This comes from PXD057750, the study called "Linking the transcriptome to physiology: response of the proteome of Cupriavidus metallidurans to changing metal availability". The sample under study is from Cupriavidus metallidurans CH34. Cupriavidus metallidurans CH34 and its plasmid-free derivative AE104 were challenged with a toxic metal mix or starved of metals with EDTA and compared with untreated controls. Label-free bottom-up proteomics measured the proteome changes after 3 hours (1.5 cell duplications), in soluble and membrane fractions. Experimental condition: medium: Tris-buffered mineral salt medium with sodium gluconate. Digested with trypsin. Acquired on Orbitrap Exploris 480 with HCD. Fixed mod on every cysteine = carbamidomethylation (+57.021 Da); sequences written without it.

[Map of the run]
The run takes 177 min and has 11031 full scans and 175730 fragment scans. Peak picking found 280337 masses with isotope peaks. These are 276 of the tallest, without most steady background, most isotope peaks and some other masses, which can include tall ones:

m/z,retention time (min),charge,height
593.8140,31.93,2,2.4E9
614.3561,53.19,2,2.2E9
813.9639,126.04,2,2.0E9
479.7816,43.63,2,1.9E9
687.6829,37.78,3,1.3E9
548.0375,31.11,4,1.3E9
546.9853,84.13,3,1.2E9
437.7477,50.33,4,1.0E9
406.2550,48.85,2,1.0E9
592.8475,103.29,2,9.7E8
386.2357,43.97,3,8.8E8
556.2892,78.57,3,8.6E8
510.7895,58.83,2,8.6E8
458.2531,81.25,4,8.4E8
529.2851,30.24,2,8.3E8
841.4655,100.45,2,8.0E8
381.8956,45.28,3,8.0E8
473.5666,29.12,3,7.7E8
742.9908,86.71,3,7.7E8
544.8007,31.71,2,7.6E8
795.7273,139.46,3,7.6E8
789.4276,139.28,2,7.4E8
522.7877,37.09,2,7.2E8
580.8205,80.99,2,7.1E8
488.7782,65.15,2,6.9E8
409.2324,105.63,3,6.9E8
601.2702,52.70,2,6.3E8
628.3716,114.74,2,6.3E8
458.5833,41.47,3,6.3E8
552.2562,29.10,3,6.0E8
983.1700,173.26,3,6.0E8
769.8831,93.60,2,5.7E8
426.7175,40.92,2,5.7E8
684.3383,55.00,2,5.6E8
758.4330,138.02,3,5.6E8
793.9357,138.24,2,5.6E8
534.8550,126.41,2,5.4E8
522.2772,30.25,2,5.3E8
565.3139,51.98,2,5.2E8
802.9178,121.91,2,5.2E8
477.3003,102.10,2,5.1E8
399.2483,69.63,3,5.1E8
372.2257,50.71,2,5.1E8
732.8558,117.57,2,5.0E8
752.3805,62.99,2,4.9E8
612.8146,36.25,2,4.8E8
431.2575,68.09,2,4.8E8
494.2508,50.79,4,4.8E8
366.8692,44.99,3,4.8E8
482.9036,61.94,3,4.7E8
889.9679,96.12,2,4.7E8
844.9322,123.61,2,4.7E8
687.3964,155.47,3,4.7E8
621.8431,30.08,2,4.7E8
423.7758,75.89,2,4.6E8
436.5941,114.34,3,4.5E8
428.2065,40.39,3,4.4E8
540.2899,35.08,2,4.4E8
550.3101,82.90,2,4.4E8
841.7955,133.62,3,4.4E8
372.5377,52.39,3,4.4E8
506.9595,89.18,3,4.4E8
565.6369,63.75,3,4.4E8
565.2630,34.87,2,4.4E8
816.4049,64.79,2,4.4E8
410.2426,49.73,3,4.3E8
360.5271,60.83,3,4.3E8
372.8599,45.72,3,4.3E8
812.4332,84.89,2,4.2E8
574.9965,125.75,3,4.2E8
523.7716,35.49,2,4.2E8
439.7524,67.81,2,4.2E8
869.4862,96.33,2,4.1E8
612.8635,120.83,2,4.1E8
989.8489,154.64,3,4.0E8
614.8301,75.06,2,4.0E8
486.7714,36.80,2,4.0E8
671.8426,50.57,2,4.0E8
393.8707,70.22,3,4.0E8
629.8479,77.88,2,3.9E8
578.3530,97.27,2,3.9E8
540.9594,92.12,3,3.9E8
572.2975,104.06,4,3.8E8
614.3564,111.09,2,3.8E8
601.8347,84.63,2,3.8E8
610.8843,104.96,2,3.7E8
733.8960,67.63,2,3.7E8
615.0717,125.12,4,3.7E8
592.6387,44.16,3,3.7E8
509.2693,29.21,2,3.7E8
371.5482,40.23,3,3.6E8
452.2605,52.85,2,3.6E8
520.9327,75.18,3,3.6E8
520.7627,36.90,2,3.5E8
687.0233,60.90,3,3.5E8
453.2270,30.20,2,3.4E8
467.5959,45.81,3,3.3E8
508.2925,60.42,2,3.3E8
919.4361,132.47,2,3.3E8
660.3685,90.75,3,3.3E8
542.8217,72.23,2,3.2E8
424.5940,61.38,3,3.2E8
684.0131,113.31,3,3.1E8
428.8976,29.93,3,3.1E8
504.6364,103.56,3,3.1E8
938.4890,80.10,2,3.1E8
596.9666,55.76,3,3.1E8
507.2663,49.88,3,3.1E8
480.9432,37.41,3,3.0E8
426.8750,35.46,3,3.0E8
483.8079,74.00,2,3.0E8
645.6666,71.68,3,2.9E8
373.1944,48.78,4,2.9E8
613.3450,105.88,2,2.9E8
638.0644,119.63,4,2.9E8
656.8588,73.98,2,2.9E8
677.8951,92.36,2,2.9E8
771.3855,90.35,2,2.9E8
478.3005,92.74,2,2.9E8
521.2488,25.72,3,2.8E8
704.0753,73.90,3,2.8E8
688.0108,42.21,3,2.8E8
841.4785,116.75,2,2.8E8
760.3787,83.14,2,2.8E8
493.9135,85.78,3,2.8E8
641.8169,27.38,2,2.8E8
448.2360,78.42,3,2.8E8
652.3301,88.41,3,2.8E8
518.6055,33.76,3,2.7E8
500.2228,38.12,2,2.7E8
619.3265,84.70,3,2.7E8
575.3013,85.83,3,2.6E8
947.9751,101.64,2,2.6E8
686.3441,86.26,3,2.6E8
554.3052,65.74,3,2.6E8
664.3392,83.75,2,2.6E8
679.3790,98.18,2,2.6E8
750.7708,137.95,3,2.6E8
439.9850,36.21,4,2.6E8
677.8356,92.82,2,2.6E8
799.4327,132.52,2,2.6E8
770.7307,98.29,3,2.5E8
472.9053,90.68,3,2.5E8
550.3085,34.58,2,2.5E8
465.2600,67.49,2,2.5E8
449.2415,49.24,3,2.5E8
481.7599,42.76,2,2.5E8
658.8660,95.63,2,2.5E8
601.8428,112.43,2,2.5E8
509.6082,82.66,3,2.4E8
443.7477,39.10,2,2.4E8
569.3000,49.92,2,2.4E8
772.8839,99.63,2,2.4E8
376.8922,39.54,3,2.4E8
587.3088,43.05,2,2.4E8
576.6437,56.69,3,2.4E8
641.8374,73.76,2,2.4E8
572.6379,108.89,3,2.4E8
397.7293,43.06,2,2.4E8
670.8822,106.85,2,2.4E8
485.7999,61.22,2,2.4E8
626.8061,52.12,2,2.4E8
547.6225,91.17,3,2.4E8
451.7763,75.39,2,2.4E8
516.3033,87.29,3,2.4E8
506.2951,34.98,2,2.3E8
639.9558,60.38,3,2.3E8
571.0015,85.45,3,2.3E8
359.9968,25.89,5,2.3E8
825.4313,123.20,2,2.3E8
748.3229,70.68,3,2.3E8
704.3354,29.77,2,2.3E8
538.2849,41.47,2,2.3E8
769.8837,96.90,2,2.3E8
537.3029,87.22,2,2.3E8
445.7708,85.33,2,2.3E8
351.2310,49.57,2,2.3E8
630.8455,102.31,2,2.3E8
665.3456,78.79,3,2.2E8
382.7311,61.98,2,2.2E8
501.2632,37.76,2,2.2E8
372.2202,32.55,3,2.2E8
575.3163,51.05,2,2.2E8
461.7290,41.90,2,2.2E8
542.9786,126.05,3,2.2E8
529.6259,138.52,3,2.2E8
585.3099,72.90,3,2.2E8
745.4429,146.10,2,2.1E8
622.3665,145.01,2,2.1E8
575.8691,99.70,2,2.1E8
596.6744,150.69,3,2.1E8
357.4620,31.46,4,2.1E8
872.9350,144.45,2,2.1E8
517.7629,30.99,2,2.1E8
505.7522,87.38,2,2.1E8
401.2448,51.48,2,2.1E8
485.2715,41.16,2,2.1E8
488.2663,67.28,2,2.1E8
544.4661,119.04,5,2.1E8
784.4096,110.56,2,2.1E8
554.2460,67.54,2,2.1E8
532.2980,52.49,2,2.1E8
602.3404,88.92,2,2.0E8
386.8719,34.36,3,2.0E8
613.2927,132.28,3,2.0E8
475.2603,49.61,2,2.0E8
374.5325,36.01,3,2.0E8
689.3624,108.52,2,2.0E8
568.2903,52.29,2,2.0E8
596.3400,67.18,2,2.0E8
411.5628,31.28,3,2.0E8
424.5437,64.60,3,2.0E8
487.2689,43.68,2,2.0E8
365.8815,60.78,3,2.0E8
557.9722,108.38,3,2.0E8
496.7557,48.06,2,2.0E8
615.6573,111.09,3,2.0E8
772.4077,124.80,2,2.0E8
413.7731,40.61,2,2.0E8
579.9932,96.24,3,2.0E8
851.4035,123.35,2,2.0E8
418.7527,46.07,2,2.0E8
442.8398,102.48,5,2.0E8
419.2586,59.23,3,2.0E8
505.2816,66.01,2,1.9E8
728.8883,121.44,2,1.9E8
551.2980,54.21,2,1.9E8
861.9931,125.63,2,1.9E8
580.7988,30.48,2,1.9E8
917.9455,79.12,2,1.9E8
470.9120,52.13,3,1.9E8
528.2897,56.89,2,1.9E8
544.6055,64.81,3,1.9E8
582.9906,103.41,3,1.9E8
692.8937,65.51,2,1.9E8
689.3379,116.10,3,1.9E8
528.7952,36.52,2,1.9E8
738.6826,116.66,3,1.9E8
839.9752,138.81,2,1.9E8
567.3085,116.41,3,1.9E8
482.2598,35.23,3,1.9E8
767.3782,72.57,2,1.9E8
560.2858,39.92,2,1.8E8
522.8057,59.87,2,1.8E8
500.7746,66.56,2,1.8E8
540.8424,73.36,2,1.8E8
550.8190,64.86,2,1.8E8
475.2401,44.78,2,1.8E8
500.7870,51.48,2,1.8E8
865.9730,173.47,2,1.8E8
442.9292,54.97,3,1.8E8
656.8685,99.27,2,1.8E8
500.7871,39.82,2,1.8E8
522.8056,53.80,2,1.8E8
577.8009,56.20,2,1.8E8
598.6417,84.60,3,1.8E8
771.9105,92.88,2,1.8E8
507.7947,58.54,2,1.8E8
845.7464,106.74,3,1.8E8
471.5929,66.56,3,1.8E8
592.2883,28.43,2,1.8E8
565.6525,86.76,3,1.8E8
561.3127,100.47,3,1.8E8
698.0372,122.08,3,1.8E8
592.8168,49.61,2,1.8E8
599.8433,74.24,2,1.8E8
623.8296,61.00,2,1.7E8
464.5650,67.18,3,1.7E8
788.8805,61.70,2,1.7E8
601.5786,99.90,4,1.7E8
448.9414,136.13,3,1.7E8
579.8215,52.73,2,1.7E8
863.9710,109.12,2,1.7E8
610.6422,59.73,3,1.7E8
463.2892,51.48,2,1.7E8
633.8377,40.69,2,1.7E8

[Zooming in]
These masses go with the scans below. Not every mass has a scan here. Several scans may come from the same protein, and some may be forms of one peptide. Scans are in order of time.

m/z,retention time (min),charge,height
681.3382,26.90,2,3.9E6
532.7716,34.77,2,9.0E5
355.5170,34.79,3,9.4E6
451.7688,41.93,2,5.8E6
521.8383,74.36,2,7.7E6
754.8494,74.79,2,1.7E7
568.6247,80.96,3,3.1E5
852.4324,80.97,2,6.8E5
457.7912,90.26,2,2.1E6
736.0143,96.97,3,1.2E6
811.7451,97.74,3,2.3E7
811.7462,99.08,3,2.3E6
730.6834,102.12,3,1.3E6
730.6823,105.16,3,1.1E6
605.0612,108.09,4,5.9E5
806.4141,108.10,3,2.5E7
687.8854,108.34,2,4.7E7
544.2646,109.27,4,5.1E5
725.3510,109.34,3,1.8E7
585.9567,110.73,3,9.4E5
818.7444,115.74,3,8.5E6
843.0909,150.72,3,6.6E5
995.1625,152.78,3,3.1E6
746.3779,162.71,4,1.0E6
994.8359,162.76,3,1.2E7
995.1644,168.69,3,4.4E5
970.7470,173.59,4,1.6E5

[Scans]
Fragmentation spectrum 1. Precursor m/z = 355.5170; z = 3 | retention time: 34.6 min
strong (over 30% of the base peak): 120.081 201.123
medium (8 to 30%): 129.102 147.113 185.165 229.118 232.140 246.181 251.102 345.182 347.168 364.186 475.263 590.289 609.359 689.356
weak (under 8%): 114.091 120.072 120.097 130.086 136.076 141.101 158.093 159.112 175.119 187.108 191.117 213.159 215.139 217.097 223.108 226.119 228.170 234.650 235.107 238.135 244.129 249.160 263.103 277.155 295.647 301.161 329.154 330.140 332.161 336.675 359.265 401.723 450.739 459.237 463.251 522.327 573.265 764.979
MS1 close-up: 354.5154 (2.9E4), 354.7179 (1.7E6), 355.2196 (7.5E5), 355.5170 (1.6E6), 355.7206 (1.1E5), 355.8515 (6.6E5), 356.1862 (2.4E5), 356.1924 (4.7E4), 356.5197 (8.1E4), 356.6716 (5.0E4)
Fragment ions:
y1	175.12
y2	232.14
y3	347.17
y4 2+	238.14
y5 2+	295.65
y6	689.36
y6 2+	345.18
y7 2+	401.72
y8 2+	459.24
b2	263.10
b5	590.29
y1-NH3	158.09
y3-H2O	329.15
y3-NH3	330.14
y5-NH3	573.27
a2	235.11
int. IV-CO	185.17
int. DI-CO	201.12
int. IV	213.16
int. DI	229.12
int. DK	244.13
imm F	120.08
Top candidate: FDIVDKN(deam)GR 0.99
From: DNA-directed RNA polymerase subunit beta (rpoB, Q1LI20)

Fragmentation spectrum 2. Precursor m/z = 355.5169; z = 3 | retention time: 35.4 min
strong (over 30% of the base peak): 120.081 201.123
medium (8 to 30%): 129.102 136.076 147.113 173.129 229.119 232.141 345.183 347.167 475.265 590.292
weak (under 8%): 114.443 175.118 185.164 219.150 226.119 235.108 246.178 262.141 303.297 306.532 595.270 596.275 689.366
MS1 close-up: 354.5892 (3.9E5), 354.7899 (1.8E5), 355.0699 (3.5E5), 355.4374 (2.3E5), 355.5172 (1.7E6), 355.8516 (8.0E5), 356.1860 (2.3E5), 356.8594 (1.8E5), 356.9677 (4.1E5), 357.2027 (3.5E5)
The same precursor as scan 1. Shared peaks include scan 1's b5, y1, y2, y3, y6 and y6 2+.
Fragment ions:
y1	175.12
y2	232.14
y3	347.17
y4	475.27
y6	689.37
y6 2+	345.18
b5	590.29
a2	235.11
int. DI-CO	201.12
int. DI	229.12
imm F	120.08
Top candidate: FDIVDKN(deam)GR 0.99
From: DNA-directed RNA polymerase subunit beta (rpoB, Q1LI20)

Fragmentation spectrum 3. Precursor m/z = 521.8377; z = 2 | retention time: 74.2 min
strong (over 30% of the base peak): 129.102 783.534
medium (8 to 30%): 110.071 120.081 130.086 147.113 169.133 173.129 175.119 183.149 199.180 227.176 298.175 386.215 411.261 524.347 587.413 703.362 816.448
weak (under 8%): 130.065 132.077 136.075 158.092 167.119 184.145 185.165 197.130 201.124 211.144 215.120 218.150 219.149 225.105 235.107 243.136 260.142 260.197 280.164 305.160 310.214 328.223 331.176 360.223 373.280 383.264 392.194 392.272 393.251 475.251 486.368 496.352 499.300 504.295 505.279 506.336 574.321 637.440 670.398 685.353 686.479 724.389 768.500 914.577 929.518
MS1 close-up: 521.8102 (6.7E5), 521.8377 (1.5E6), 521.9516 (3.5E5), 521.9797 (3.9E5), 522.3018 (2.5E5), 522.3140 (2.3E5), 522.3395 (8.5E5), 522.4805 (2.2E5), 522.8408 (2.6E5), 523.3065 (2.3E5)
Fragment ions:
y1	147.11
y2	260.20
y3	373.28
y4	486.37
y5	587.41
y6	686.48
y7	783.53
y7 2+	392.27
y8	914.58
b2	260.14
b6	670.40
y1-H2O	129.10
y1-NH3	130.09
y7-H2O 2+	383.26
Top candidate: KMPVTILLK 0.99
From: DNA-directed RNA polymerase subunit beta (rpoB, Q1LI20)
Probably mixed in: ILLEVDGGVK/2 at m/z 521.81, with b2 227.18, y4 360.22, y5 475.25, y6 574.32, y7 703.36, y8 816.45

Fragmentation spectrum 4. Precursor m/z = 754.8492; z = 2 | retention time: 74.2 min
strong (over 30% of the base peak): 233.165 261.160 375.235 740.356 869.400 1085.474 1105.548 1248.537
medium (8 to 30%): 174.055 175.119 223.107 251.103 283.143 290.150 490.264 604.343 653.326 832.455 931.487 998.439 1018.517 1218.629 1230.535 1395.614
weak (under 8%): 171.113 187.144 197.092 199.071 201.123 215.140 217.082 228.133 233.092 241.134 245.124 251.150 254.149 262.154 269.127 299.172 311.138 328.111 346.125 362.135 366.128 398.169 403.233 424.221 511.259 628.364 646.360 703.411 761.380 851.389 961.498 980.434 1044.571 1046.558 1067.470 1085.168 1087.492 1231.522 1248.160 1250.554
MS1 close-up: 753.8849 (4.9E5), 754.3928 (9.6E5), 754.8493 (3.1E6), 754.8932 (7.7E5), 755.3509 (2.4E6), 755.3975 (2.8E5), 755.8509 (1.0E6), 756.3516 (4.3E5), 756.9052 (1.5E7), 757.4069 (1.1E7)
Fragment ions:
y1	175.12
y3	375.24
y4	490.26
y5	653.33
y6	740.36
y7	869.40
y8	998.44
y9	1085.47
y10	1248.54
y11	1395.61
b2	261.16
b3	424.22
b4	511.26
y2-NH3	245.12
y7-H2O	851.39
y8-H2O	980.43
y9-H2O	1067.47
y10-H2O	1230.54
y10-NH3	1231.52
a2	233.17
int. SE-H2O	199.07
int. LS	201.12
int. SE	217.08
int. YS-CO	223.11
int. YS-H2O	233.09
int. YS	251.10
int. FY-CO	283.14
int. FY	311.14
int. SEE-H2O	328.11
int. SEE	346.13
int. SYD	366.13
int. FYS	398.17
Top candidate: LFYSEESYDLSR 0.99
From: DNA-directed RNA polymerase subunit beta (rpoB, Q1LI20)

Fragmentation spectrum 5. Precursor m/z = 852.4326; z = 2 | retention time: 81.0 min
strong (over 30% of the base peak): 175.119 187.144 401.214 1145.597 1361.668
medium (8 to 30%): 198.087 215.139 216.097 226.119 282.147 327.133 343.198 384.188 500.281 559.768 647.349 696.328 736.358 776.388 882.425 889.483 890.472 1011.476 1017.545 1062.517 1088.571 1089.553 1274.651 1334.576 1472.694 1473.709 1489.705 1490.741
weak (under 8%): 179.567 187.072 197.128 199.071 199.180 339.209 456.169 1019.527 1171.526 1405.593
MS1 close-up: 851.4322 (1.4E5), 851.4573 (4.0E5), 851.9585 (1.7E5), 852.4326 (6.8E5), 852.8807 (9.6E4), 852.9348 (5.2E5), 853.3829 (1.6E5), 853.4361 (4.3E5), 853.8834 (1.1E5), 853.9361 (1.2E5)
Fragment ions:
y1	175.12
y3	401.21
y4	500.28
y5	647.35
y6	776.39
y7	889.48
y8	1017.55
y9	1088.57
y10	1145.60
y11	1274.65
y12	1361.67
y13	1489.71
b2	215.14
b3	343.20
y3-NH3	384.19
y13-NH3	1472.69
y13-H2O 2+	736.36
b2-H2O	197.13
a2	187.14
int. EG	187.07
int. QS-H2O	198.09
int. QS	216.10
y13-NH3 13C	1473.71
Top candidate: TLQSEGAQLEFVPER 0.99
From: DNA-directed RNA polymerase subunit beta (rpoB, Q1LI20)

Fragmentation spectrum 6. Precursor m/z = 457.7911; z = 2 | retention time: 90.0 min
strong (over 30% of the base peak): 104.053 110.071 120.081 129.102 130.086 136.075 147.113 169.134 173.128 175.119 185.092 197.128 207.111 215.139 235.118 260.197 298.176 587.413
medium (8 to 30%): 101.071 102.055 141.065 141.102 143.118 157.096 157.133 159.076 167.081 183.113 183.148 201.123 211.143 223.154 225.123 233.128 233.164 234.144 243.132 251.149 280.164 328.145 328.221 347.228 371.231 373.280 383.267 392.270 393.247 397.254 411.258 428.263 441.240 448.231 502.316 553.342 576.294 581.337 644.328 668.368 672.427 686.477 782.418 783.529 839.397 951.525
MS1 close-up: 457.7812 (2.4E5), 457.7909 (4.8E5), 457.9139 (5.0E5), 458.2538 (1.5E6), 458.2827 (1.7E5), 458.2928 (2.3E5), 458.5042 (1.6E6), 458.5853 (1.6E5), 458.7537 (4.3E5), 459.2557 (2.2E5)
Relative to scan 3, the neutral mass is about 128.09 Da lighter. Shared peaks include scan 3's y1, y2, y3, y5, y6, y7 and y7 2+.
Fragment ions:
y1	147.11
y2	260.20
y3	373.28
y5	587.41
y6	686.48
y7	783.53
y7 2+	392.27
y1-H2O	129.10
y1-NH3	130.09
y7-H2O 2+	383.27
imm M	104.05
Top candidate: MPVTILLK 0.99
From: DNA-directed RNA polymerase subunit beta (rpoB, Q1LI20)
Probably mixed in: LPSLPYAHDALAPHISK/4 at m/z 458.25, with b2 211.14, y2 234.14, b3 298.18, y3 347.23, b4 411.26, y5 581.34, y9 951.53

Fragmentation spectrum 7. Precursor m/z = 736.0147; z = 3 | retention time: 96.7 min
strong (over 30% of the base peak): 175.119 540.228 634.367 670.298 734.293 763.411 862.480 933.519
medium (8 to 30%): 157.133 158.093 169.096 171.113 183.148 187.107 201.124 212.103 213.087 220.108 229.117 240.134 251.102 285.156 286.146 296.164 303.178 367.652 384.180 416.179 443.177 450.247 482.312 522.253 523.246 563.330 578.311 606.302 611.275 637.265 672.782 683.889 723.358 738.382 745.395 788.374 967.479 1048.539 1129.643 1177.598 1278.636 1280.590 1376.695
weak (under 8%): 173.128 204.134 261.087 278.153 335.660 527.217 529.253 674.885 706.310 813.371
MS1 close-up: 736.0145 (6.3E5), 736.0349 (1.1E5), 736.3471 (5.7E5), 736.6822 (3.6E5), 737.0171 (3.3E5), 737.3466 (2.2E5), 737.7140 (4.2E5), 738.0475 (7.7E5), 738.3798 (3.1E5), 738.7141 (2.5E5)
Fragment ions:
y1	175.12
y2	303.18
y3	450.25
y4	563.33
y5	634.37
y6	763.41
y7	862.48
y8	933.52
y9	1048.54
y11	1278.64
b6	734.29
b6 2+	367.65
b7 2+	416.18
b11 2+	637.27
b12 2+	672.78
y1-NH3	158.09
y6-H2O	745.40
b6-CH4SO	670.30
int. AV	171.11
int. VE-CO	201.12
int. VE	229.12
int. PPT-H2O	278.15
int. PPT	296.16
int. PTED	443.18
int. PPTED	540.23
Top candidate: M(ox)M(ox)RPGEPPTEDAVEALFQR 0.99
From: DNA-directed RNA polymerase subunit beta (rpoB, Q1LI20)

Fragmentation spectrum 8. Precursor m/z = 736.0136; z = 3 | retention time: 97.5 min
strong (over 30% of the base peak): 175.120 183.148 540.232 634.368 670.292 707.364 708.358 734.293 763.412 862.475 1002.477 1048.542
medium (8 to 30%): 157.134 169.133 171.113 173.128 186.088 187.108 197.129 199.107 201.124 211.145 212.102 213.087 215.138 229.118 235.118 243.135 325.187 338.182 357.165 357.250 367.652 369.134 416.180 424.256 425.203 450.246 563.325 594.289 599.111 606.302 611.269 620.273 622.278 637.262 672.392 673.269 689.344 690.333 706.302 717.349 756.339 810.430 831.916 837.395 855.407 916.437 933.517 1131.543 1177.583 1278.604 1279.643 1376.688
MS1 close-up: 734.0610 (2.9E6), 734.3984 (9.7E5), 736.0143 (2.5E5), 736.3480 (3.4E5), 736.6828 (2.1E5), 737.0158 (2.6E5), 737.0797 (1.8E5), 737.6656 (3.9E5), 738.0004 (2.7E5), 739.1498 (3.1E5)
The same precursor as scan 7. Recurring here: scan 7's y1, y3, y4, y5, y6, y7, y8 and y9.
Fragment ions:
y1	175.12
y3	450.25
y4	563.33
y5	634.37
y6	763.41
y7	862.48
y8	933.52
y9	1048.54
y10	1177.58
b6	734.29
b6 2+	367.65
b7 2+	416.18
b11 2+	637.26
a6	706.30
int. EPPT	425.20
int. PPTED	540.23
int. PPTEDA	611.27
Top candidate: M(ox)M(ox)RPGEPPTEDAVEALFQR 0.99
From: DNA-directed RNA polymerase subunit beta (rpoB, Q1LI20)

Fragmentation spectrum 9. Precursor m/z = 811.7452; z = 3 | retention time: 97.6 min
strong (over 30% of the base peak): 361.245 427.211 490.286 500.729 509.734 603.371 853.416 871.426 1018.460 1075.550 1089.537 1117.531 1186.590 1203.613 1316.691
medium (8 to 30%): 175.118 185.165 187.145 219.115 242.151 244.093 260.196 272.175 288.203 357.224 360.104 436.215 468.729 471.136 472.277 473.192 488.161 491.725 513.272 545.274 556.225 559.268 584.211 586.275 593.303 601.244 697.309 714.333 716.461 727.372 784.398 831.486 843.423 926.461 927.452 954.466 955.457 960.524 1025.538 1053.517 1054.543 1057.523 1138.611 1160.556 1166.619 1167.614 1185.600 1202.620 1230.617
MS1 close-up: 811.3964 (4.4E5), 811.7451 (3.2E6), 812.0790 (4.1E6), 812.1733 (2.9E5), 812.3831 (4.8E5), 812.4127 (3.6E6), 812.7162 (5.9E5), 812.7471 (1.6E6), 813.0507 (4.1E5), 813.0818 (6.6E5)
Fragment ions:
y2	260.20
y3	361.25
y4	490.29
y5	603.37
y6	716.46
y7	831.49
y8	960.52
y9	1075.55
y10	1203.61
y11	1316.69
b3	357.22
b7	727.37
b8	784.40
b9	871.43
b9 2+	436.22
b10	1018.46
b10 2+	509.73
b11	1117.53
b11 2+	559.27
b12	1230.62
y4-H2O	472.28
y10-H2O	1185.60
y10-NH3	1186.59
y10-H2O 2+	593.30
b9-H2O	853.42
b9-H2O 2+	427.21
b10-CH4SO	954.47
b10-H2O 2+	500.73
b12-CH4SO	1166.62
a11	1089.54
a12	1202.62
int. LQ	242.15
int. QD	244.09
int. DED	360.10
int. QDED	488.16
b12-CH4SO 13C	1167.61
Top candidate: LSRPSGEGSM(ox)VLQDEDILETIK 0.99
From: DNA-directed RNA polymerase subunit beta (rpoB, Q1LI20)

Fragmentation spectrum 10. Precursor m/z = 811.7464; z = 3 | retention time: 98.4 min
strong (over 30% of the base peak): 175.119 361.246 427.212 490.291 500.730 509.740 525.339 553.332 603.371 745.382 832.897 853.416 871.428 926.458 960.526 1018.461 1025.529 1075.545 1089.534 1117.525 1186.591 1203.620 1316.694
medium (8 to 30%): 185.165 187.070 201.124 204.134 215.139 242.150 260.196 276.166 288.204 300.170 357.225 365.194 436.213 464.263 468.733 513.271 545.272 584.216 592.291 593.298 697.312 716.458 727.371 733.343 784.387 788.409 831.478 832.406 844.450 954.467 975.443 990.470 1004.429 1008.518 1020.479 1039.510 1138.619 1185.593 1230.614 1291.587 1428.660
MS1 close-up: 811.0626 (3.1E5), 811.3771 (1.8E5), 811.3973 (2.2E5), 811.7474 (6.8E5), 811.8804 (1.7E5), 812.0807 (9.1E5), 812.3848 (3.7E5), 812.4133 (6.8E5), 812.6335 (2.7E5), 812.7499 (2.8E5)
The same precursor as scan 9. The peaks in common include that scan's y4, y5, y6, y7, y8, y9, y10 and y11.
Fragment ions:
y2	260.20
y3	361.25
y4	490.29
y5	603.37
y6	716.46
y7	831.48
y8	960.53
y9	1075.55
y10	1203.62
y11	1316.69
y18 2+	990.47
b2	201.12
b3	357.23
b7	727.37
b8	784.39
b9	871.43
b9 2+	436.21
b10	1018.46
b10 2+	509.74
b11	1117.53
b12	1230.61
y10-H2O	1185.59
y10-NH3	1186.59
y10-H2O 2+	593.30
b9-H2O	853.42
b9-H2O 2+	427.21
b10-CH4SO	954.47
b10-H2O 2+	500.73
a11	1089.53
int. GE	187.07
int. TI	215.14
int. LQ	242.15
Top candidate: LSRPSGEGSM(ox)VLQDEDILETIK 0.99
From: DNA-directed RNA polymerase subunit beta (rpoB, Q1LI20)
Probably mixed in: GAHVVVGTSGLTDDDYVEIDAAAR/3 at m/z 811.06, with y1 175.12, b4 365.19, b5 464.26, y7 745.38, y8 844.45

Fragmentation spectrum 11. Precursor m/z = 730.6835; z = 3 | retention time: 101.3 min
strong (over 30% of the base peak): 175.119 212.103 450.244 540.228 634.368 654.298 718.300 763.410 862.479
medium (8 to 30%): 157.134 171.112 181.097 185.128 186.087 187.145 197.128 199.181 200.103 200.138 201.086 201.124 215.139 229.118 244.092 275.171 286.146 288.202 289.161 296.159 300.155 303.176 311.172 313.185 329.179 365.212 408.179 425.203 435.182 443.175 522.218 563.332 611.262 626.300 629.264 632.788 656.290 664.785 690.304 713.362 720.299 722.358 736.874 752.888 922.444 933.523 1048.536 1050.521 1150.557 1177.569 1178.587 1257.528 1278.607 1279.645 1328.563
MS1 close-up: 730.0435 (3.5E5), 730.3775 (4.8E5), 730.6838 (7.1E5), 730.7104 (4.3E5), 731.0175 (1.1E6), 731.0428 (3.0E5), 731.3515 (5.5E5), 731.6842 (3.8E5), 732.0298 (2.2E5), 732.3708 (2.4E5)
Relative to scan 8, this peptide measures about 15.99 Da lighter. Shared peaks include scan 8's y3, y4, y5, y6, y7, y8, y9 and y10. Shifted by that mass, divided by the ion's charge: scan 8's b6 to 718.30, b7 2+ to 408.18, b11 2+ to 629.26.
Fragment ions:
y1	175.12
y2	303.18
y3	450.24
y4	563.33
y5	634.37
y6	763.41
y7	862.48
y8	933.52
y9	1048.54
y10	1177.57
y11	1278.61
y13 2+	736.87
b3	435.18
b6	718.30
b7 2+	408.18
b11	1257.53
b11 2+	629.26
b12	1328.56
b12 2+	664.79
y2-NH3	286.15
b6-CH4SO	654.30
a6	690.30
int. AL-CO	157.13
int. AV	171.11
int. AL	185.13
int. EA	201.09
int. VE-CO	201.12
int. VE	229.12
int. PPT	296.16
int. AVE	300.16
int. EPPT	425.20
int. PTED	443.18
int. PPTED	540.23
int. PPTEDA	611.26
Top candidate: M(ox)MRPGEPPTEDAVEALFQR 0.60; or MM(ox)RPGEPPTEDAVEALFQR 0.35
Localization is not certain.
From: DNA-directed RNA polymerase subunit beta (rpoB, Q1LI20)

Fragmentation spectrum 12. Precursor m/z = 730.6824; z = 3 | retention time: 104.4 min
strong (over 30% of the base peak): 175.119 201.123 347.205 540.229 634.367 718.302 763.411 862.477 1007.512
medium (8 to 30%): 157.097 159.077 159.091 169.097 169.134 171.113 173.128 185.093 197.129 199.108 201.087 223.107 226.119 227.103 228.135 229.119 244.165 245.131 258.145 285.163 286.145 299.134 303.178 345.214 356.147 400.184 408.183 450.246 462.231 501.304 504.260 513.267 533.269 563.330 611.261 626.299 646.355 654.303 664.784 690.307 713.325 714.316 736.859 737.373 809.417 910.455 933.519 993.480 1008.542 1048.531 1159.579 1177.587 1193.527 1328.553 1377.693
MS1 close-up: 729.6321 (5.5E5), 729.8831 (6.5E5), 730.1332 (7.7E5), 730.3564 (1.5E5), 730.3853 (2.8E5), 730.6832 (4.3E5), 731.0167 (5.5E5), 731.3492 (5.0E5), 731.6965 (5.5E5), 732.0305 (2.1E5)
Compared with scan 8, this peptide measures about 15.99 Da lighter. Recurring here: that scan's y1, y3, y4, y5, y6, y7, y8 and y10. Moved by the same mass, divided by the ion's charge: that scan's b6 to 718.30, b7 2+ to 408.18.
Fragment ions:
y1	175.12
y2	303.18
y3	450.25
y4	563.33
y5	634.37
y6	763.41
y7	862.48
y8	933.52
y10	1177.59
b6	718.30
b7 2+	408.18
b12	1328.55
b12 2+	664.78
b13 2+	714.32
y10-H2O	1159.58
b6-CH4SO	654.30
b11-CH4SO	1193.53
a6	690.31
int. PPTED	540.23
Top candidate: M(ox)MRPGEPPTEDAVEALFQR 0.55; or MM(ox)RPGEPPTEDAVEALFQR 0.40
Localization is not certain.
From: DNA-directed RNA polymerase subunit beta (rpoB, Q1LI20)

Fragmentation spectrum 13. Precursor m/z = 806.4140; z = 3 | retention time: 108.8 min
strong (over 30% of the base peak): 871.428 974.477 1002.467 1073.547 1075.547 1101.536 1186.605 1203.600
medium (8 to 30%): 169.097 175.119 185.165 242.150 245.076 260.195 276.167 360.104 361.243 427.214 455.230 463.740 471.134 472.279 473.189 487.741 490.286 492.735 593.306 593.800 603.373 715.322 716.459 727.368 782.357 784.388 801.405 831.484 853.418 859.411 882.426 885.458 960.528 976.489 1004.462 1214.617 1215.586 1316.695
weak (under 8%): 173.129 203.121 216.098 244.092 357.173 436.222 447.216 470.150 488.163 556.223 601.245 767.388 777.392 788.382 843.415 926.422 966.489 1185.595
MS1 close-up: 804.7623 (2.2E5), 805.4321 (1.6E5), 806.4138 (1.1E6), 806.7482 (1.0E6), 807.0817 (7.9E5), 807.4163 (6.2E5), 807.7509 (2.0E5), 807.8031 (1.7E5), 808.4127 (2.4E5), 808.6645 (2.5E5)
Compared with scan 9, this peptide measures about 15.99 Da lighter. Shared peaks include that scan's y4, y5, y6, y7, y8, y9, y10 and y11. Shifted by that mass: scan 9's b10 to 1002.47, b11 to 1101.54, b12 to 1214.62.
Fragment ions:
y2	260.20
y3	361.24
y4	490.29
y5	603.37
y6	716.46
y7	831.48
y8	960.53
y9	1075.55
y10	1203.60
y11	1316.70
b7	727.37
b8	784.39
b9	871.43
b9 2+	436.22
b10	1002.47
b11	1101.54
b12	1214.62
y4-H2O	472.28
y10-H2O	1185.60
y10-H2O 2+	593.31
y10-NH3 2+	593.80
b9-H2O	853.42
b9-H2O 2+	427.21
b10-H2O 2+	492.74
a2	173.13
a10	974.48
a11	1073.55
int. QD-CO	216.10
int. LQ	242.15
int. QD	244.09
int. DE	245.08
int. DED	360.10
int. DEDI	473.19
int. QDED	488.16
Top candidate: LSRPSGEGSMVLQDEDILETIK 0.99
From: DNA-directed RNA polymerase subunit beta (rpoB, Q1LI20)

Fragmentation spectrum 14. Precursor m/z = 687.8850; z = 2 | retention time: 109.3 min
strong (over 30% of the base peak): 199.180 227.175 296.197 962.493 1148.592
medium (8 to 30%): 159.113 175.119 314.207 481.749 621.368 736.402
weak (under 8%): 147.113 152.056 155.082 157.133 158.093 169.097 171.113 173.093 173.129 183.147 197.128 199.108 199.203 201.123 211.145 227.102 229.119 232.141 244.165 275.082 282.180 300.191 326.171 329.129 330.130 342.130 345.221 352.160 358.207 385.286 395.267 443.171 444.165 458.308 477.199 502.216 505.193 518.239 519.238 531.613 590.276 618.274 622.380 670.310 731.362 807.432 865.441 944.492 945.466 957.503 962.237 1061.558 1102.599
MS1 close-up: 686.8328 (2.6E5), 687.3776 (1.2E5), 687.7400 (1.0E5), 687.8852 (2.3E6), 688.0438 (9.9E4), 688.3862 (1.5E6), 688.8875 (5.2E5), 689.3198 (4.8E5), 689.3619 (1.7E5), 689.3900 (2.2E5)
Fragment ions:
y1	175.12
y2	232.14
y3	345.22
y4	458.31
y5	621.37
y6	736.40
y7	865.44
y8	962.49
y8 2+	481.75
y9	1061.56
y10	1148.59
b2	227.18
b3	314.21
y1-NH3	158.09
y8-NH3	945.47
b3-H2O	296.20
b4-H2O	395.27
a2	199.18
int. LG	171.11
int. IS-CO	173.13
int. VP	197.13
int. PE-CO	199.11
int. IS	201.12
int. PE	227.10
int. ISV-H2O	282.18
int. ISV	300.19
int. VPE	326.17
int. PED	342.13
int. PEDY	505.19
int. PEDYL	618.27
int. PEDYLL	731.36
Top candidate: LISVPEDYLLGR 0.99
From: DNA-directed RNA polymerase subunit beta (rpoB, Q1LI20)

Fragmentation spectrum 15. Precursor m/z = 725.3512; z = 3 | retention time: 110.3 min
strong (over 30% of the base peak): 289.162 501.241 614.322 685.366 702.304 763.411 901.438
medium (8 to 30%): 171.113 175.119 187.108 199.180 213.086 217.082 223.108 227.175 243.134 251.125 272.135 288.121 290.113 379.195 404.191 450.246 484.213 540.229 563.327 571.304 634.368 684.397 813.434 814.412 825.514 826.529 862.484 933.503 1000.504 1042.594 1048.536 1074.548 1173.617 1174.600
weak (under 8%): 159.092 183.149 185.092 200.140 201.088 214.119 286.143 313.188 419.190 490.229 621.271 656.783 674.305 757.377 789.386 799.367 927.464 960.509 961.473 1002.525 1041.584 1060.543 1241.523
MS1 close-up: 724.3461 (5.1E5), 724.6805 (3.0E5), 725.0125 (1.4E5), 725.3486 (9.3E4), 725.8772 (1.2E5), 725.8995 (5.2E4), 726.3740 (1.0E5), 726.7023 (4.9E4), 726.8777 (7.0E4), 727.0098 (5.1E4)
Relative to scan 8, this peptide measures about 31.99 Da lighter. Shared peaks include that scan's y1, y3, y4, y5, y6, y7, y8 and y9. Moved by the same mass, divided by the ion's charge: that scan's b6 to 702.30, b11 2+ to 621.27.
Fragment ions:
y1	175.12
y3	450.25
y4	563.33
y5	634.37
y6	763.41
y7	862.48
y8	933.50
y9	1048.54
b3	419.19
b6	702.30
b7	799.37
b11	1241.52
b11 2+	621.27
b12 2+	656.78
b9-H2O 2+	490.23
int. PPTED	540.23
Top candidate: MMRPGEPPTEDAVEALFQR 0.99
From: DNA-directed RNA polymerase subunit beta (rpoB, Q1LI20)
Probably mixed in: AKEELIEFGGVVSEALPDNR/3 at m/z 725.04, with b2 200.14, y2 289.16, y3 404.19, y4 501.24, b5 571.30, y5 614.32, b6 684.40, y6 685.37, b7 813.43, y8 901.44, b8 960.51, y9 1000.50, b10 1074.55, b11 1173.62

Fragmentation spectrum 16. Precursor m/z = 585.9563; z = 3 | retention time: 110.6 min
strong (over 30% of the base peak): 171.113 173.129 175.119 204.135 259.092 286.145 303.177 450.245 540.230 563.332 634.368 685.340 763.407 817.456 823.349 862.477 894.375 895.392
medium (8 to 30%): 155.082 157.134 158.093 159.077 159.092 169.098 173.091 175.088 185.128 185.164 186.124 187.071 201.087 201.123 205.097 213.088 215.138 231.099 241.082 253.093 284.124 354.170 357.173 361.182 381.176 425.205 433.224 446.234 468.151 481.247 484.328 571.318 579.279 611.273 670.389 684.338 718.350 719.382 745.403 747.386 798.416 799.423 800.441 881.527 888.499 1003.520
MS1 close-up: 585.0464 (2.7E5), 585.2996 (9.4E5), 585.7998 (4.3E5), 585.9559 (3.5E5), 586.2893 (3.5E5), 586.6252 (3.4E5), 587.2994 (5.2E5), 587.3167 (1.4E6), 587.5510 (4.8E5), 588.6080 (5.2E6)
Against scan 15, this peptide measures about 418.18 Da lighter. The peaks in common include that scan's y1, y3, y4, y5, y6 and y7. Moved by the same mass: that scan's b6 to 284.12 (b3 here), b7 to 381.18 (b4 here), b11 to 823.35 (b8 here).
Fragment ions:
y1	175.12
y2	303.18
y3	450.25
y4	563.33
y5	634.37
y6	763.41
y7	862.48
b2	155.08
b3	284.12
b4	381.18
b6	579.28
b8	823.35
b9	894.38
y1-NH3	158.09
y2-NH3	286.15
y3-NH3	433.22
y6-H2O	745.40
int. AL-CO	157.13
int. GE-CO	159.08
int. AV	171.11
int. EA-CO	173.09
int. AL	185.13
int. GE	187.07
int. EA	201.09
int. TE-H2O	213.09
int. TE	231.10
int. EPPT	425.21
int. PPTED	540.23
Top candidate: PGEPPTEDAVEALFQR 0.99
From: DNA-directed RNA polymerase subunit beta (rpoB, Q1LI20)

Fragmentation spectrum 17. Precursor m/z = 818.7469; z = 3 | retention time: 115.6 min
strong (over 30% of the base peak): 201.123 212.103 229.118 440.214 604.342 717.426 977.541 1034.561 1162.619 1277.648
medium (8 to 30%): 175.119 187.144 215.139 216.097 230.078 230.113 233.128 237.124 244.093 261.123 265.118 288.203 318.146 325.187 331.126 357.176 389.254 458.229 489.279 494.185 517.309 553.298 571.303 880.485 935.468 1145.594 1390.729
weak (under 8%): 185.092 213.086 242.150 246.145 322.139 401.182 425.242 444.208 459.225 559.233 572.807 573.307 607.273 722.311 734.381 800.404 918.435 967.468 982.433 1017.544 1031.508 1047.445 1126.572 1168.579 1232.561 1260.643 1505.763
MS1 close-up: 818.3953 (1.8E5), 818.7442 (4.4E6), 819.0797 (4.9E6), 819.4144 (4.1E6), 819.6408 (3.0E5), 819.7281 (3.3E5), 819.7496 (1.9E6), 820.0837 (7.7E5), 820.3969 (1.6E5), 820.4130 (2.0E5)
Fragment ions:
y1	175.12
y2	288.20
y3	389.25
y4	517.31
y5	604.34
y6	717.43
y7	880.49
y8	977.54
y8 2+	489.28
y9	1034.56
y10	1162.62
y11	1277.65
y12	1390.73
y13	1505.76
b2	229.12
b3	357.18
b4	458.23
b5	571.30
y9-NH3	1017.54
y10-NH3	1145.59
y10-H2O 2+	572.81
y10-NH3 2+	573.31
b4-H2O	440.21
b5-H2O	553.30
a2	201.12
int. TL-CO	187.14
int. QT-H2O	212.10
int. TL	215.14
int. TN	216.10
int. ND	230.08
int. QT	230.11
int. PY-CO	233.13
int. YT-CO	237.12
int. IQ	242.15
int. DQ	244.09
int. PY	261.12
int. YT	265.12
int. GPY	318.15
int. TND	331.13
int. TNDL	444.21
int. YTND	494.19
Top candidate: DIQTLYTNDLDQGPYISQTLR 0.99
From: DNA-directed RNA polymerase subunit beta (rpoB, Q1LI20)

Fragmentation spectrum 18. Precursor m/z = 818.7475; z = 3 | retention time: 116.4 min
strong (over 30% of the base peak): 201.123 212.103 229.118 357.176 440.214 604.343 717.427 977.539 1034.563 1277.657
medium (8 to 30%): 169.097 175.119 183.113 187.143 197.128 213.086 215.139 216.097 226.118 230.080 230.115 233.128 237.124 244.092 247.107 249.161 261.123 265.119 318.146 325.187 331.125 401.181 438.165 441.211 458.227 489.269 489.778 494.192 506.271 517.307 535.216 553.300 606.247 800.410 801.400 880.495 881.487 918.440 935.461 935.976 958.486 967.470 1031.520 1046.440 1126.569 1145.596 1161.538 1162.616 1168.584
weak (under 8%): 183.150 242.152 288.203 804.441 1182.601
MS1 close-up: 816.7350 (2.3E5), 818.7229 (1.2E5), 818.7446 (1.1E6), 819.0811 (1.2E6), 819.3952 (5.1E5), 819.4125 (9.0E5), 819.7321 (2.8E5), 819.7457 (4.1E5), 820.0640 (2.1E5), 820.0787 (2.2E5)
Same precursor as scan 17. Shared peaks include that scan's y5, y6, y7, y8, y8 2+, y9, y10 and y11.
Fragment ions:
y1	175.12
y2	288.20
y4	517.31
y5	604.34
y6	717.43
y7	880.50
y8	977.54
y8 2+	489.27
y9	1034.56
y10	1162.62
y11	1277.66
b2	229.12
b3	357.18
b4	458.23
y10-NH3	1145.60
y14-H2O 2+	801.40
b4-H2O	440.21
b5-H2O	553.30
a2	201.12
int. TL-CO	187.14
int. TL-H2O	197.13
int. QT-H2O	212.10
int. TL	215.14
int. TN	216.10
int. QT	230.12
int. PY-CO	233.13
int. YT-CO	237.12
int. DQ	244.09
int. YT-H2O	247.11
int. PY	261.12
int. YT	265.12
int. GPY	318.15
int. TND	331.13
int. YTND	494.19
Top candidate: DIQTLYTNDLDQGPYISQTLR 0.90
From: DNA-directed RNA polymerase subunit beta (rpoB, Q1LI20)

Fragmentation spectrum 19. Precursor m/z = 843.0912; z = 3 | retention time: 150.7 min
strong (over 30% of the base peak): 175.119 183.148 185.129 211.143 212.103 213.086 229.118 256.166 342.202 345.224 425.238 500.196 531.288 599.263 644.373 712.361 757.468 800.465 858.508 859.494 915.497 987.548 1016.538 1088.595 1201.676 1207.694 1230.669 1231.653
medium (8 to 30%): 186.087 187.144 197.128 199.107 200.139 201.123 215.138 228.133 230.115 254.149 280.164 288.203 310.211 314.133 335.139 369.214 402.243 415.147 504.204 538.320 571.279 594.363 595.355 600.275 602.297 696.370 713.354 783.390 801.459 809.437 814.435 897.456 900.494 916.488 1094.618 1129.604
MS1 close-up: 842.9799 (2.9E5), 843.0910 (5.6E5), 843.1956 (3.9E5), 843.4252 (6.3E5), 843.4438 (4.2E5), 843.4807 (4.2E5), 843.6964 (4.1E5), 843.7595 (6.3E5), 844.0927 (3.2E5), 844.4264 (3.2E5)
Fragment ions:
y1	175.12
y2	288.20
y3	402.24
y4	531.29
y5	644.37
y6	757.47
y7	858.51
y8	987.55
y9	1088.60
y10	1201.68
b2	213.09
b3	314.13
b5	500.20
b6	599.26
b7	712.36
b8	783.39
int. EVI	342.20
Top candidate: PDTGEVIANANDELTETLLENLR 0.99
From: DNA-directed RNA polymerase subunit beta (rpoB, Q1LI20)

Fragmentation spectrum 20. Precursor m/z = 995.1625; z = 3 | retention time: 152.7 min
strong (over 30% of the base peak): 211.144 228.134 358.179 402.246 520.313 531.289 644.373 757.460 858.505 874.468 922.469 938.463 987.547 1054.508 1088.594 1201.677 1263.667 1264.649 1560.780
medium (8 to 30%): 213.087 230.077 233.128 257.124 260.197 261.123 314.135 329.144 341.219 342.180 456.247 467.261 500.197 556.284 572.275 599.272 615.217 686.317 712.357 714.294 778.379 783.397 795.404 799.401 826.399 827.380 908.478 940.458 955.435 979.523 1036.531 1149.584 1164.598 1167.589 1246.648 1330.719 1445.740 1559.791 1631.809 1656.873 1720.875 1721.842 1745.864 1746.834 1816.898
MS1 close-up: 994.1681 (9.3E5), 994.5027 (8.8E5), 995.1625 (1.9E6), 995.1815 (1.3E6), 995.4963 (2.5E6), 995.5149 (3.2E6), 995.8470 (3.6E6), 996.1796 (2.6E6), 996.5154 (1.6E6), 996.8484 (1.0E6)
Against scan 19, this peptide measures about 456.21 Da heavier. Shared peaks include scan 19's y3, y4, y5, y6, y7, y8, y9 and y10.
Fragment ions:
y3	402.25
y4	531.29
y5	644.37
y6	757.46
y7	858.51
y8	987.55
y9	1088.59
y10	1201.68
y11	1330.72
y12	1445.74
y13	1560.78
y14	1631.81
y15	1745.86
y16	1816.90
b2	228.13
b3	341.22
b4	456.25
b8	826.40
b9	955.44
b10	1054.51
b11	1167.59
b11-H2O	1149.58
int. DP	213.09
int. ANA	257.12
int. PDT	314.14
int. PDTGE	500.20
int. PDTGEV	599.27
Top candidate: NIIDPDTGEVIANAN(deam)DELTETLLENLR 0.95
From: DNA-directed RNA polymerase subunit beta (rpoB, Q1LI20)

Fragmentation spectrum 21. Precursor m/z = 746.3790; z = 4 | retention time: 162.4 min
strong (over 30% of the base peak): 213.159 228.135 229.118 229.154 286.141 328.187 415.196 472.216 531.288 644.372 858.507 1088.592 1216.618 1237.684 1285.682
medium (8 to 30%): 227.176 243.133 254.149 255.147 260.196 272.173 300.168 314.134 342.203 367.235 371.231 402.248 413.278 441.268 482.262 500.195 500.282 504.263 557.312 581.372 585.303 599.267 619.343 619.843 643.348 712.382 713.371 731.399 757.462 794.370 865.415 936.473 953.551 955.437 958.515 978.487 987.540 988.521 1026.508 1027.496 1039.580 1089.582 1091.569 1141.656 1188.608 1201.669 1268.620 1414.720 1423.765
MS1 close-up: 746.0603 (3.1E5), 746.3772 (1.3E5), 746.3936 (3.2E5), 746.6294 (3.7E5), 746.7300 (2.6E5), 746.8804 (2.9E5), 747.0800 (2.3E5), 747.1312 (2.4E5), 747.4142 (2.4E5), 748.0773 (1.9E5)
Relative to scan 20, the neutral mass is about 0.98 Da lighter. Recurring here: scan 20's y3, y4, y5, y6, y7, y8, y9 and y10.
Fragment ions:
y3	402.25
y4	531.29
y5	644.37
y6	757.46
y7	858.51
y8	987.54
y9	1088.59
y10	1201.67
b2	228.14
b9	955.44
Top candidate: NIIDPDTGEVIANANDELTETLLENLR 0.90
From: DNA-directed RNA polymerase subunit beta (rpoB, Q1LI20)
Probably mixed in: DIWLGDIWPTSEEIHALLK/3 at m/z 746.06, with b2 229.12, y2 260.20, b3 415.20, b5 585.30, y9 1039.58, y11 1237.68, y12 1423.77

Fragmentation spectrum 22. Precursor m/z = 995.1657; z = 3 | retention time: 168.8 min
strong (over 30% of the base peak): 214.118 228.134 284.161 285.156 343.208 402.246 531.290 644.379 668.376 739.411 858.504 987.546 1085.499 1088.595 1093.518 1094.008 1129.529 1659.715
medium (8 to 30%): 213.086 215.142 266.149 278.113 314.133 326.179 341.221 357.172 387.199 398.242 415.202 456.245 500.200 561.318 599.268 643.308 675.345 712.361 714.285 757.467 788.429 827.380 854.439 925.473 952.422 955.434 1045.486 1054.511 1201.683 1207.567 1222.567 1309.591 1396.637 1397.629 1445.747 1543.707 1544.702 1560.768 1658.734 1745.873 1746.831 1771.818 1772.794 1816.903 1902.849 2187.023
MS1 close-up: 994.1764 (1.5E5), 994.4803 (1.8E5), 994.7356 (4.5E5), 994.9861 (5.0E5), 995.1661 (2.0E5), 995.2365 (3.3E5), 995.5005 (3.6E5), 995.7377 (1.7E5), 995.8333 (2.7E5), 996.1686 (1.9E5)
Same precursor as scan 20, but 16 min later. Shared peaks include scan 20's y7, y8, y9, y10, y12, y13, y15 and y16.
Fragment ions:
y3	402.25
y4	531.29
y4 2+	266.15
y5	644.38
y6	757.47
y7	858.50
y8	987.55
y9	1088.60
y10	1201.68
y12	1445.75
y13	1560.77
y15	1745.87
y16	1816.90
b2	228.13
b3	341.22
b4	456.25
b9	955.43
b10	1054.51
y22-NH3 2+	1207.57
int. PDT	314.13
int. VIAN	398.24
int. PDTGE	500.20
int. PDTGEV	599.27
Top candidate: NIIDPDTGEVIANAN(deam)DELTETLLENLR 0.90; or NIIDPDTGEVIAN(deam)ANDELTETLLENLR 0.05
Localization is not certain.
From: DNA-directed RNA polymerase subunit beta (rpoB, Q1LI20)

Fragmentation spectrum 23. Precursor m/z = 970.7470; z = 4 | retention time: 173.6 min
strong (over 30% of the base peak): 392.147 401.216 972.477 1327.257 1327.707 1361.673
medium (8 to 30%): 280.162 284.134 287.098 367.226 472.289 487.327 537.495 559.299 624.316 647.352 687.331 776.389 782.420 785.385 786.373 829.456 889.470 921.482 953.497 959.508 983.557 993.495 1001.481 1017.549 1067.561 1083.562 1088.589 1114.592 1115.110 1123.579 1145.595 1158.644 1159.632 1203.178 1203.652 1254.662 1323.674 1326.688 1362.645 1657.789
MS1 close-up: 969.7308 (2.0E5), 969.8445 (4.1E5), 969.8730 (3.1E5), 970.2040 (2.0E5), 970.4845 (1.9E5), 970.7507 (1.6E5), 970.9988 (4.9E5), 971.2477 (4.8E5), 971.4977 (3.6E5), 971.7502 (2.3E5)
Relative to scan 5, the neutral mass is about 2176.11 Da heavier. Recurring here: that scan's y3, y5, y6, y7, y8, y9, y10 and y12.
Fragment ions:
y3	401.22
y5	647.35
y6	776.39
y7	889.47
y8	1017.55
y9	1088.59
y10	1145.60
y12	1361.67
Top candidate: SIGLTPEQILAHFFVFDNFTLQSEGAQLEFVPER 0.60; or another sequence or form 0.40
From: DNA-directed RNA polymerase subunit beta (rpoB, Q1LI20), if the peptide is right

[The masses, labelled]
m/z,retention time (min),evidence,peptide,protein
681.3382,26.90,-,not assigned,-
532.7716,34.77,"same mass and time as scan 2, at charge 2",FDIVDKN(deam)GR,rpoB
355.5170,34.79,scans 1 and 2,FDIVDKN(deam)GR,rpoB
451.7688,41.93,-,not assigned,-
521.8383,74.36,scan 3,KMPVTILLK,rpoB
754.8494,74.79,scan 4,LFYSEESYDLSR,rpoB
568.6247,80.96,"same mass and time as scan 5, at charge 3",TLQSEGAQLEFVPER,rpoB
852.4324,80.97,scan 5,TLQSEGAQLEFVPER,rpoB
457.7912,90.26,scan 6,MPVTILLK,rpoB
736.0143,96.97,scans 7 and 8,M(ox)M(ox)RPGEPPTEDAVEALFQR,rpoB
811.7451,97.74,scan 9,LSRPSGEGSM(ox)VLQDEDILETIK,rpoB
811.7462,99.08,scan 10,LSRPSGEGSM(ox)VLQDEDILETIK,rpoB
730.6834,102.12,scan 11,M(ox)MRPGEPPTEDAVEALFQR (site uncertain),rpoB
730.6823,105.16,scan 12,M(ox)MRPGEPPTEDAVEALFQR (site uncertain),rpoB
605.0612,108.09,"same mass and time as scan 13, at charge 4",LSRPSGEGSMVLQDEDILETIK,rpoB
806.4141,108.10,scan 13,LSRPSGEGSMVLQDEDILETIK,rpoB
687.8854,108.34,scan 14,LISVPEDYLLGR,rpoB
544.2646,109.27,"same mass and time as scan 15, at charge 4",MMRPGEPPTEDAVEALFQR,rpoB
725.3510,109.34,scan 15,MMRPGEPPTEDAVEALFQR,rpoB
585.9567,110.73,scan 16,PGEPPTEDAVEALFQR,rpoB
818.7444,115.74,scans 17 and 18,DIQTLYTNDLDQGPYISQTLR,rpoB
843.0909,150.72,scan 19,PDTGEVIANANDELTETLLENLR,rpoB
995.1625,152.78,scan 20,NIIDPDTGEVIANAN(deam)DELTETLLENLR,rpoB
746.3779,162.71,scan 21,NIIDPDTGEVIANANDELTETLLENLR,rpoB
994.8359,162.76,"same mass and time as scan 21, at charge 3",NIIDPDTGEVIANANDELTETLLENLR,rpoB
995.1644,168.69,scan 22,NIIDPDTGEVIANAN(deam)DELTETLLENLR (site uncertain),rpoB
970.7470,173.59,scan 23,SIGLTPEQILAHFFVFDNFTLQSEGAQLEFVPER (uncertain),"rpoB, if the peptide is right"

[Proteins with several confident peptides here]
- Scans 1, 2, 3, 4, 5, 6, 7, 8, 9, 10, 11, 12, 13, 14, 15, 16, 17, 18, 19, 20, 21 and 22: 12 peptides of DNA-directed RNA polymerase subunit beta (rpoB, Q1LI20). These scans cover residues 206-214, 234-248, 256-264, 288-299, 304-330, 336-356, 373-403 and 413-434 of its 1368 residues. Scan 23 may belong here too.